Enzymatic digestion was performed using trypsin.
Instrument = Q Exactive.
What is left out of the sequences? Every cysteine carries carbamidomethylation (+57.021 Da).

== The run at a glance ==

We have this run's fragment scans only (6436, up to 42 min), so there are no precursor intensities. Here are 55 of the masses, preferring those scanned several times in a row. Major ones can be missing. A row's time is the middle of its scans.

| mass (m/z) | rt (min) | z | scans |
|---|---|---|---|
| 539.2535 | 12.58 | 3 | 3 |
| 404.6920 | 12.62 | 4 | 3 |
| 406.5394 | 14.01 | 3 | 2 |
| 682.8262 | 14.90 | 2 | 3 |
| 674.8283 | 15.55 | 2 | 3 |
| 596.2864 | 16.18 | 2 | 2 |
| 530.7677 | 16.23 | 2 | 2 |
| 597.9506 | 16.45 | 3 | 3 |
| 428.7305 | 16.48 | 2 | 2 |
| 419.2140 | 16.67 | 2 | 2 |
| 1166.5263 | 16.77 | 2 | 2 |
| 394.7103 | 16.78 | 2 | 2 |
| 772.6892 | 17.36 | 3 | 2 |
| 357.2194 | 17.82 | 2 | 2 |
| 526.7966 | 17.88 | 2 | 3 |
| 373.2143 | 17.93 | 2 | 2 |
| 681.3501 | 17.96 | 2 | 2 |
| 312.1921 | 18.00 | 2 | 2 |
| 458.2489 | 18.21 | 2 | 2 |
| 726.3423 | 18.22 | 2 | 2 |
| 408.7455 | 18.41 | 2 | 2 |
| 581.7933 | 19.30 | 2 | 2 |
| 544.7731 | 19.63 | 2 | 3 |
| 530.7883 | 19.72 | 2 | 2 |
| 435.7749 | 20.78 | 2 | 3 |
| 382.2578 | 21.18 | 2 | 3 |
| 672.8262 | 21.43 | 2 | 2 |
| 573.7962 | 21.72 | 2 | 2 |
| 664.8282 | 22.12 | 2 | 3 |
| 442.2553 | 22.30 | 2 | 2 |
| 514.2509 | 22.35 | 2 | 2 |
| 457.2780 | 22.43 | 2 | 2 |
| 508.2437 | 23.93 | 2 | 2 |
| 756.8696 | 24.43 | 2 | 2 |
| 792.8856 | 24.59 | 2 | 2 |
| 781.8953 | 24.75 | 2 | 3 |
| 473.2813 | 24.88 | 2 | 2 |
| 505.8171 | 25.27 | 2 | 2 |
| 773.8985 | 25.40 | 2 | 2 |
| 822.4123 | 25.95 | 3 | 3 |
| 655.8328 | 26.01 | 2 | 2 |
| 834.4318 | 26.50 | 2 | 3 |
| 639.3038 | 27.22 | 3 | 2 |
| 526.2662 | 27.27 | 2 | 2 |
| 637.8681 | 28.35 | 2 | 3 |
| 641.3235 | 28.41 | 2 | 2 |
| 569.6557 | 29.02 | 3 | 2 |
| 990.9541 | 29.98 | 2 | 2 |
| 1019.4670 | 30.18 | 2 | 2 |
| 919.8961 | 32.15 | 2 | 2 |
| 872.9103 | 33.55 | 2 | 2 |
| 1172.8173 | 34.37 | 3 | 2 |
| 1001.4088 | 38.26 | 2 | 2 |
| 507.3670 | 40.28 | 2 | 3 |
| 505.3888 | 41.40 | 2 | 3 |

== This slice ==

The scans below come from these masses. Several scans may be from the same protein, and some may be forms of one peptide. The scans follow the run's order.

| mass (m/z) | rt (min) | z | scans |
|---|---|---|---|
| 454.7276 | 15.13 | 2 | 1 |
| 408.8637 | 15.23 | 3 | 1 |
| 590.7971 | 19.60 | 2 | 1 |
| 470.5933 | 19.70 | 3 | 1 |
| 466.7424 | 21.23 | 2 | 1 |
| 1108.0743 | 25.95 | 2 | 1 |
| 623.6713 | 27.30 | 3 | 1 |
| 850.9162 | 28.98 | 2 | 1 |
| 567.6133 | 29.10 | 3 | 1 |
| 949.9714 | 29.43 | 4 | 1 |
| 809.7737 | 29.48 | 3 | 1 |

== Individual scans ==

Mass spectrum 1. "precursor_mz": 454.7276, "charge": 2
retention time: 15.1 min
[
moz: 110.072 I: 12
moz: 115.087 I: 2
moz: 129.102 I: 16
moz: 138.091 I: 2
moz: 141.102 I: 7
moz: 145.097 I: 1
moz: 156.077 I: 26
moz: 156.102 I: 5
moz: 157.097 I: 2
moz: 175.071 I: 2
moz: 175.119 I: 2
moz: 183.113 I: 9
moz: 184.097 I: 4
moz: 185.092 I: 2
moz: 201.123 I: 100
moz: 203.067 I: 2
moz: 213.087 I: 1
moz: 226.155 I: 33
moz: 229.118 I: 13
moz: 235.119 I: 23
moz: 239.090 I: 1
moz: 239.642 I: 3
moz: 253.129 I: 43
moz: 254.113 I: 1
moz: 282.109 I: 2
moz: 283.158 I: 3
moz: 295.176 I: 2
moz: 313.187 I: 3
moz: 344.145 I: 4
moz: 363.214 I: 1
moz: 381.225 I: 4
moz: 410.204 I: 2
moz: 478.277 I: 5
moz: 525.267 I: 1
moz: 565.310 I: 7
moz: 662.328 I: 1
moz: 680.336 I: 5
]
What each peak is:
m/z 110.072: imm(H)
m/z 156.077: y1
m/z 157.097: internal-SP-CO
m/z 175.071: internal-DS-CO
m/z 185.092: internal-SP
m/z 201.123: a2
m/z 203.067: internal-DS
m/z 226.155: internal-PK
m/z 229.118: b2
m/z 235.119: y2-H2O
m/z 239.642: y4 2+
m/z 253.129: y2
m/z 283.158: y5 2+
m/z 295.176: internal-SPK-H2O
m/z 313.187: internal-SPK
m/z 344.145: b3
m/z 363.214: y3-H2O
m/z 381.225: y3
m/z 478.277: y4
m/z 565.310: y5
m/z 662.328: y6-H2O
m/z 680.336: y6
Peptide call: DLDSPKPH [99%]

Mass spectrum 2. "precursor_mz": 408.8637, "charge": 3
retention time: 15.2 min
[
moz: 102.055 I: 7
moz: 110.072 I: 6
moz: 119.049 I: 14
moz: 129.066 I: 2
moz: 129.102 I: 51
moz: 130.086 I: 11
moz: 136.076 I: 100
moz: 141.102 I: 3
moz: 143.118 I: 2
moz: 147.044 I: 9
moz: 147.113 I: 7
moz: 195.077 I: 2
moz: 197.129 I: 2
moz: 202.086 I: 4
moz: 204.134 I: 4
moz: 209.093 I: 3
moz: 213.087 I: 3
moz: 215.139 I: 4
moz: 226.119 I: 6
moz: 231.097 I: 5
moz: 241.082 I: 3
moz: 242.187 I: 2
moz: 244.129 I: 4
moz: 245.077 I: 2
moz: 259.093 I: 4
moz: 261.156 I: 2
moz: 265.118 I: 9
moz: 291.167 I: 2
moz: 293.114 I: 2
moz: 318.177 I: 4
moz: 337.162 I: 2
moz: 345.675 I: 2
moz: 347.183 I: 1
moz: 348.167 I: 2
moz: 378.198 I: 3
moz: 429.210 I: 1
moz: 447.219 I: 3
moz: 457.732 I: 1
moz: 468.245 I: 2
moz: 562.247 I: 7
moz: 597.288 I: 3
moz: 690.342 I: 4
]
What each peak is:
m/z 102.055: imm(E)
m/z 129.102: y1-H2O
m/z 130.086: y1-NH3
m/z 136.076: imm(Y)
m/z 147.113: y1
m/z 231.097: internal-EE-CO
m/z 241.082: internal-EE-H2O
m/z 242.187: internal-LK
m/z 244.129: y2-NH3
m/z 245.077: internal-DE
m/z 259.093: internal-EE
m/z 261.156: y2
m/z 265.118: a2
m/z 293.114: b2
m/z 318.177: y3
m/z 337.162: y6-NH3 2+
m/z 345.675: y6 2+
m/z 429.210: y4-H2O
m/z 447.219: y4
m/z 457.732: y8-H2O 2+
m/z 562.247: y5
m/z 690.342: y6
Peptide call: YEELKDEGNK [99%]

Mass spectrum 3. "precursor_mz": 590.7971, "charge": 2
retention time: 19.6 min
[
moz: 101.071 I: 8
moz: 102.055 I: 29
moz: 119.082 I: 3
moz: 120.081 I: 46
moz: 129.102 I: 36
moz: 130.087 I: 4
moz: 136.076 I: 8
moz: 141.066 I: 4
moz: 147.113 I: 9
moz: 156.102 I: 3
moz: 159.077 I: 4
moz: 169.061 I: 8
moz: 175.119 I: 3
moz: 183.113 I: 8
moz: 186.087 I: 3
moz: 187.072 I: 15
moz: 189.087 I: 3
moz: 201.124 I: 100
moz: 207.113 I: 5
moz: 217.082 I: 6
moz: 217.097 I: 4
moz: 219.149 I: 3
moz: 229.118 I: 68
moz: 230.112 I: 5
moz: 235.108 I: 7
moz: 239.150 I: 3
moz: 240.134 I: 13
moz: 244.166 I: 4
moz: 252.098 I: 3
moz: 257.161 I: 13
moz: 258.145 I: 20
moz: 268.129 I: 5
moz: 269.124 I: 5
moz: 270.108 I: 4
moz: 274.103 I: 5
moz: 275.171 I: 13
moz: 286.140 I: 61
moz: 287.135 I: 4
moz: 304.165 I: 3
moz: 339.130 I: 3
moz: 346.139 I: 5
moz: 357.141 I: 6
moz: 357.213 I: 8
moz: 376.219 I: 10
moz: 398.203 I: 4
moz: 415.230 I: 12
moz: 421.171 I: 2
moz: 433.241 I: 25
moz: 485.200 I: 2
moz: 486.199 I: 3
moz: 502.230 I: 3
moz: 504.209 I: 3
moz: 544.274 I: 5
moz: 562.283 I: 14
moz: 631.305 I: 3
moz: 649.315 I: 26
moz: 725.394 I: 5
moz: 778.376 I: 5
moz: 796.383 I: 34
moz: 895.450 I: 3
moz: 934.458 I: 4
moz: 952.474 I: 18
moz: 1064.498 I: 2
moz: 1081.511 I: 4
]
What each peak is:
m/z 101.071: imm(Q)
m/z 102.055: imm(E)
m/z 120.081: imm(F)
m/z 129.102: y1-H2O
m/z 130.087: y1-NH3
m/z 141.066: internal-GT-H2O
m/z 147.113: y1
m/z 159.077: internal-GT
m/z 169.061: internal-EG-H2O
m/z 187.072: internal-EG
m/z 189.087: internal-SE-CO
m/z 201.124: a2
m/z 207.113: internal-FS-CO
m/z 217.082: internal-SE
m/z 217.097: internal-FS-H2O
m/z 229.118: b2
m/z 230.112: internal-TQ
m/z 235.108: internal-FS
m/z 257.161: y2-H2O
m/z 258.145: a3
m/z 268.129: b3-H2O
m/z 269.124: internal-GTQ-H2O
m/z 274.103: internal-SEG
m/z 275.171: y2
m/z 286.140: b3
m/z 287.135: internal-GTQ
m/z 304.165: internal-GVF
m/z 376.219: y3
m/z 415.230: y4-H2O
m/z 421.171: internal-FSEG
m/z 433.241: y4
m/z 544.274: y5-H2O
m/z 562.283: y5
m/z 631.305: y6-H2O
m/z 649.315: y6
m/z 778.376: y7-H2O
m/z 796.383: y7
m/z 895.450: y8
m/z 934.458: y9-H2O
m/z 952.474: y9
m/z 1064.498: y10-NH3
m/z 1081.511: y10
Peptide call: VEGVFSEGTQK [99%]

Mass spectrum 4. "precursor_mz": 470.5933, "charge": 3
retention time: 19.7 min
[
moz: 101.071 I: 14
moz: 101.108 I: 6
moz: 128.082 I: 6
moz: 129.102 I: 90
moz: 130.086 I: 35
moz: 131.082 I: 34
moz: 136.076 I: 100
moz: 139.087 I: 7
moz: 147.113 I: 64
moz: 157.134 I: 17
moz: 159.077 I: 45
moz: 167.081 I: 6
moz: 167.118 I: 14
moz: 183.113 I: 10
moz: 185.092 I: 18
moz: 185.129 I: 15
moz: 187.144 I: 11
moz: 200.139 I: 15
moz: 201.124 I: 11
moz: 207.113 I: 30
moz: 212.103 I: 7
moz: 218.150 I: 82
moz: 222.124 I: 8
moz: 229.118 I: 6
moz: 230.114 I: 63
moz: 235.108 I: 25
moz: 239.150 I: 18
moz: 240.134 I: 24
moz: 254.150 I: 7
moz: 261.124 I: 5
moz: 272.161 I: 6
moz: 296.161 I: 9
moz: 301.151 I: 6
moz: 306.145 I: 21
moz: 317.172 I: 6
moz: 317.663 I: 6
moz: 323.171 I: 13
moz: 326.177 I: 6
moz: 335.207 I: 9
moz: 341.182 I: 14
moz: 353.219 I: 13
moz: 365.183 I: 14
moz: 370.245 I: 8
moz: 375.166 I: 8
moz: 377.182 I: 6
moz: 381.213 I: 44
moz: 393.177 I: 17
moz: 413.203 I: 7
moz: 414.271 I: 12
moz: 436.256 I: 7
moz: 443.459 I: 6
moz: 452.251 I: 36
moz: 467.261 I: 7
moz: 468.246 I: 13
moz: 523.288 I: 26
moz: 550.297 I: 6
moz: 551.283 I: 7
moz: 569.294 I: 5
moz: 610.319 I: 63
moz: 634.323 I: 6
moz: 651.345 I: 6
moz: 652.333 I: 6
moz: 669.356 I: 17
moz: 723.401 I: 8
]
What each peak is:
m/z 101.071: a1
m/z 101.108: imm(K)
m/z 129.102: y1-H2O
m/z 130.086: y1-NH3
m/z 131.082: internal-SA-CO
m/z 136.076: imm(Y)
m/z 147.113: y1
m/z 159.077: internal-SA
m/z 200.139: y2-H2O
m/z 201.124: y2-NH3
m/z 207.113: internal-AY-CO
m/z 212.103: internal-SAA-H2O
m/z 218.150: y2
m/z 229.118: internal-LD
m/z 230.114: internal-SAA
m/z 235.108: internal-AY
m/z 239.150: b2-H2O
m/z 240.134: b2-NH3
m/z 254.150: internal-LSA-H2O
m/z 272.161: internal-LSA
m/z 306.145: internal-AAY
m/z 353.219: b3-NH3
m/z 370.245: b3
m/z 377.182: internal-AAYA
m/z 381.213: y3
m/z 393.177: internal-SAAY
m/z 452.251: y4
m/z 467.261: b4-H2O
m/z 468.246: b4-NH3
m/z 523.288: y5
m/z 569.294: b5-NH3
m/z 610.319: y6
m/z 669.356: b6-H2O
m/z 723.401: y7
Peptide call: QKLDTTLSAAYAK [99%]

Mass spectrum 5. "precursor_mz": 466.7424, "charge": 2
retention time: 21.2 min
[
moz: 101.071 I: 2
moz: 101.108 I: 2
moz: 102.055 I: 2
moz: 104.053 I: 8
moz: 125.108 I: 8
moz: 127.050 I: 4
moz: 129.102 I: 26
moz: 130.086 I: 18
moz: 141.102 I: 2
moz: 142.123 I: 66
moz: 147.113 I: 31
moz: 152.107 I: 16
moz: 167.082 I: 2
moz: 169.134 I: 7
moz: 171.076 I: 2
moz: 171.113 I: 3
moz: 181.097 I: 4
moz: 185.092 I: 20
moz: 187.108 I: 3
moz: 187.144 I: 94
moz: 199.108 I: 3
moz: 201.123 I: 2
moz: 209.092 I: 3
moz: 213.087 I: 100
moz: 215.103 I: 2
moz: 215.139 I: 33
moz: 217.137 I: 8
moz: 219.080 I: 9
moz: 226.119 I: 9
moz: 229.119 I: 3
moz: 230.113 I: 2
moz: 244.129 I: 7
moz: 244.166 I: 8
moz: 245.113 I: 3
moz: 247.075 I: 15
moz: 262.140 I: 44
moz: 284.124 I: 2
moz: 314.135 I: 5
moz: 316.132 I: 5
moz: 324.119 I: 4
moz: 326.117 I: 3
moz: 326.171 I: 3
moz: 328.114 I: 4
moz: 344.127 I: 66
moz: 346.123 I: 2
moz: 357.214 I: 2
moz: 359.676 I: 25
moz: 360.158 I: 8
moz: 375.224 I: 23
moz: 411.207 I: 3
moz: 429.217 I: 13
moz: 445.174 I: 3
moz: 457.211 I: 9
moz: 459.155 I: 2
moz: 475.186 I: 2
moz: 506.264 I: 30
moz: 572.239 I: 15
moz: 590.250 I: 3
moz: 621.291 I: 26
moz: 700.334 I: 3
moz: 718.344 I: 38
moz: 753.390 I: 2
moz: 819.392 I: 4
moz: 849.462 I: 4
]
What each peak is:
m/z 101.108: imm(K)
m/z 104.053: imm(M)
m/z 129.102: y1-H2O
m/z 130.086: y1-NH3
m/z 147.113: y1
m/z 171.113: internal-TP-CO
m/z 181.097: internal-TP-H2O
m/z 185.092: internal-PD-CO
m/z 187.144: a2
m/z 199.108: internal-TP
m/z 201.123: internal-LD-CO
m/z 213.087: internal-PD
m/z 215.139: b2
m/z 219.080: internal-DM-CO
m/z 229.119: internal-LD
m/z 244.129: y2-H2O
m/z 245.113: y2-NH3
m/z 247.075: internal-DM
m/z 262.140: y2
m/z 314.135: internal-TPD
m/z 344.127: internal-PDM
m/z 357.214: y3-H2O
m/z 359.676: y6 2+
m/z 360.158: internal-DML
m/z 375.224: y3
m/z 445.174: internal-TPDM
m/z 457.211: internal-PDML
m/z 475.186: internal-DMLD
m/z 506.264: y4
m/z 572.239: internal-PDMLD
m/z 621.291: y5
m/z 700.334: y6-H2O
m/z 718.344: y6
m/z 819.392: y7
Peptide call: ITPDMLDK [99%]

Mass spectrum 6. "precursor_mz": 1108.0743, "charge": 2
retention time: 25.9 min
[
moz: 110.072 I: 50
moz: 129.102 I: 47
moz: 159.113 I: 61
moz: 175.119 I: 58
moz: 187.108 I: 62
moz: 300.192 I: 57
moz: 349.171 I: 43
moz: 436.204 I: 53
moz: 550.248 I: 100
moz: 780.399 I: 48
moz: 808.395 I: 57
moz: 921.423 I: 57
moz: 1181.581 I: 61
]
What each peak is:
m/z 110.072: imm(H)
m/z 129.102: y1-H2O
m/z 159.113: a2
m/z 187.108: b2
m/z 300.192: b3
m/z 349.171: y3
m/z 436.204: y4
m/z 550.248: y5
m/z 780.399: a8
m/z 808.395: b8
m/z 921.423: y9
m/z 1181.581: y11
Peptide call: SVLAADNHLIFIGSNINSSDK [90%]

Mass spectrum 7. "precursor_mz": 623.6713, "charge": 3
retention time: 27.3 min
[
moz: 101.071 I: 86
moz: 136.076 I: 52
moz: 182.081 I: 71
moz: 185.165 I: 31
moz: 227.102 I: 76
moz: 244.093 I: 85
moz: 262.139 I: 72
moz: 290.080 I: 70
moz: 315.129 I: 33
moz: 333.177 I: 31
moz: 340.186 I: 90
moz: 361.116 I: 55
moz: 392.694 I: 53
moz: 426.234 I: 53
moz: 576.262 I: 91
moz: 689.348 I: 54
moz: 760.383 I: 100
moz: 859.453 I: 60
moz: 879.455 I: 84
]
What each peak is:
m/z 101.071: imm(Q)
m/z 227.102: internal-PE
m/z 244.093: internal-NE
m/z 262.139: y2
m/z 315.129: internal-NEA
m/z 333.177: y3
m/z 340.186: b3
m/z 576.262: y5
m/z 689.348: y6
m/z 760.383: y7
m/z 859.453: y8
m/z 879.455: b8-H2O
Peptide call: IPELSQQTLVALNEADK [90%]

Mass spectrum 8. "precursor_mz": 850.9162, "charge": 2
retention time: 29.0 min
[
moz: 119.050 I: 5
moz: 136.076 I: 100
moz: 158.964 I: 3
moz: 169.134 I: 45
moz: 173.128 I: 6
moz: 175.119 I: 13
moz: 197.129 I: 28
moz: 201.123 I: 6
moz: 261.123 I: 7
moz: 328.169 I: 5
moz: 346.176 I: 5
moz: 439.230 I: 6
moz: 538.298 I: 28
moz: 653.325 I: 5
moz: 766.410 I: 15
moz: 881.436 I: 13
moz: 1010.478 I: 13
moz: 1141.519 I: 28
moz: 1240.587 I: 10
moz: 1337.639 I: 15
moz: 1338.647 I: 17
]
What each peak is:
m/z 136.076: imm(Y)
m/z 169.134: internal-PV-CO
m/z 173.128: a2
m/z 175.119: y1
m/z 197.129: internal-PV
m/z 201.123: b2
m/z 261.123: internal-YP
m/z 328.169: internal-PVM
m/z 346.176: b3-H2O
m/z 439.230: y3
m/z 538.298: y4
m/z 653.325: y5
m/z 766.410: y6
m/z 881.436: y7
m/z 1010.478: y8
m/z 1141.519: y9
m/z 1240.587: y10
m/z 1337.639: y11
m/z 1338.647: y11 isotope
Peptide call: LSYPVMEDLDVYTR [99%]

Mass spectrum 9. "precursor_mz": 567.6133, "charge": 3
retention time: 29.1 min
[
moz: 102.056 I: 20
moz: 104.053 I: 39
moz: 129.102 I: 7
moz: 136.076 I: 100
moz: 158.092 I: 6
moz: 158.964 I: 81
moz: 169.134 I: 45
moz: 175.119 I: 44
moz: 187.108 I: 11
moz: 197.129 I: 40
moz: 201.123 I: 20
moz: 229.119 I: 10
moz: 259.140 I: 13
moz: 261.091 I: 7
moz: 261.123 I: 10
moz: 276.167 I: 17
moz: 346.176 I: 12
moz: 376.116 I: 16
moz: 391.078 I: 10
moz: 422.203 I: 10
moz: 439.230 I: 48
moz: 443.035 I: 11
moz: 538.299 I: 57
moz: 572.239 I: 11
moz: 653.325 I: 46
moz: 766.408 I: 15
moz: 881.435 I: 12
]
The same neutral mass as scan 8, at another charge and at about the same time. Shared peaks include that scan's b2, y1, y3, y4, y5, y6 and y7.
What each peak is:
m/z 102.056: imm(E)
m/z 104.053: imm(M)
m/z 136.076: imm(Y)
m/z 158.092: y1-NH3
m/z 169.134: internal-PV-CO
m/z 175.119: y1
m/z 197.129: internal-PV
m/z 201.123: b2
m/z 229.119: internal-DL
m/z 259.140: y2-NH3
m/z 261.091: internal-ME
m/z 261.123: internal-YP
m/z 276.167: y2
m/z 346.176: b3-H2O
m/z 376.116: internal-MED
m/z 422.203: y3-NH3
m/z 439.230: y3
m/z 538.299: y4
m/z 572.239: internal-PVMED
m/z 653.325: y5
m/z 766.408: y6
m/z 881.435: y7
Peptide call: LSYPVMEDLDVYTR [99%]

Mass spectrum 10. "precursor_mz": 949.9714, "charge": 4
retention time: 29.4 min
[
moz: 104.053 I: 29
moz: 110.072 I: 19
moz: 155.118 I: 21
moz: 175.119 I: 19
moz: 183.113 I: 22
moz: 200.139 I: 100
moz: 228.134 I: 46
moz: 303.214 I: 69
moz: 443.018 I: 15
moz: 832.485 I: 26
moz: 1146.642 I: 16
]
What each peak is:
m/z 104.053: imm(M)
m/z 110.072: imm(H)
m/z 175.119: y1
m/z 200.139: a2
m/z 228.134: b2
m/z 303.214: y2
m/z 832.485: y7
m/z 1146.642: y10
Peptide call: NLMQSEIYHFAQNNPLADFSSDKNSILTLSDKR [60%]

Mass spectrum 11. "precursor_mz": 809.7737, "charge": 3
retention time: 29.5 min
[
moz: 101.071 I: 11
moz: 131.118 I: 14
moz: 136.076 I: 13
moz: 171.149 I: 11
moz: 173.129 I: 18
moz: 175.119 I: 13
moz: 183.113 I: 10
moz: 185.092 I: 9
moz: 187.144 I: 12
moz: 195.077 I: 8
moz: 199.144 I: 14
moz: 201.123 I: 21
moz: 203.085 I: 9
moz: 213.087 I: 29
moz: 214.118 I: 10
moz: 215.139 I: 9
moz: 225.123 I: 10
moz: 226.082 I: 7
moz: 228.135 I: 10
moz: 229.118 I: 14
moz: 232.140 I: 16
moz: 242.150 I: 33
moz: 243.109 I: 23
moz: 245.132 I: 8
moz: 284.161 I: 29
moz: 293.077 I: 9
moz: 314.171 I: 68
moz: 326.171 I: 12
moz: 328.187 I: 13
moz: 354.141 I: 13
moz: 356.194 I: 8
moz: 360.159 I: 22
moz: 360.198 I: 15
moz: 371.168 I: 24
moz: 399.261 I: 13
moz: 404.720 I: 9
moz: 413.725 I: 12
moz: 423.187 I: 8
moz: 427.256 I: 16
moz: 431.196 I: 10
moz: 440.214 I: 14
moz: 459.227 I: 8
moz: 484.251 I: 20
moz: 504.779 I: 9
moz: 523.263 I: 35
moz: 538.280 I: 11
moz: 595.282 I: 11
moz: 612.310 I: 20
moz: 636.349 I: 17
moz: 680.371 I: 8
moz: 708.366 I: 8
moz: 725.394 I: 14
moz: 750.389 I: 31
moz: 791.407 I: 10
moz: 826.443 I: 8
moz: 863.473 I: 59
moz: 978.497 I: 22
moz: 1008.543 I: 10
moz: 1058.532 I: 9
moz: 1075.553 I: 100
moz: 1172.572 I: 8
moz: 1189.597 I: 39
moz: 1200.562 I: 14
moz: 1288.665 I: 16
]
What each peak is:
m/z 101.071: imm(Q)
m/z 136.076: imm(Y)
m/z 173.129: internal-LS-CO
m/z 175.119: y1
m/z 183.113: internal-LS-H2O
m/z 185.092: internal-PD-CO
m/z 187.144: internal-LT-CO
m/z 201.123: internal-LS
m/z 213.087: internal-PD
m/z 214.118: internal-VN
m/z 215.139: internal-LT
m/z 225.123: b2-NH3
m/z 228.135: internal-LN
m/z 229.118: internal-DL
m/z 232.140: y2
m/z 242.150: b2
m/z 243.109: internal-QN
m/z 326.171: internal-PDL
m/z 356.194: b3
m/z 360.198: y3
m/z 371.168: internal-QNQ
m/z 440.214: internal-NPDL
m/z 484.251: b4
m/z 523.263: y4
m/z 538.280: y9 2+
m/z 595.282: b5-NH3
m/z 612.310: b5
m/z 636.349: y5
m/z 708.366: b6-NH3
m/z 725.394: b6
m/z 750.389: y6
m/z 826.443: b7
m/z 863.473: y7
m/z 978.497: y8
m/z 1008.543: b9-H2O
m/z 1058.532: y9-NH3
m/z 1075.553: y9
m/z 1172.572: y10-NH3
m/z 1189.597: y10
m/z 1288.665: y11
Peptide call: IQNQQLTLSIVNPDLNLYQGR [99%]

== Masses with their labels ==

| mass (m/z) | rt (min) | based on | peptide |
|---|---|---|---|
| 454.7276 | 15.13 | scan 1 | DLDSPKPH |
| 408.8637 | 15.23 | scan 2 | YEELKDEGNK |
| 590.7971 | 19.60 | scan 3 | VEGVFSEGTQK |
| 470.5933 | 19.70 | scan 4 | QKLDTTLSAAYAK |
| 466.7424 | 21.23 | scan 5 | ITPDMLDK |
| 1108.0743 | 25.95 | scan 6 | SVLAADNHLIFIGSNINSSDK |
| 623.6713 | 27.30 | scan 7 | IPELSQQTLVALNEADK |
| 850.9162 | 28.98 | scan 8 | LSYPVMEDLDVYTR |
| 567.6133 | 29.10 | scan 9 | LSYPVMEDLDVYTR |
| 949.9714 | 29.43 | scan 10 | NLMQSEIYHFAQNNPLADFSSDKNSILTLSDKR (uncertain) |
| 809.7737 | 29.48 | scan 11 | IQNQQLTLSIVNPDLNLYQGR |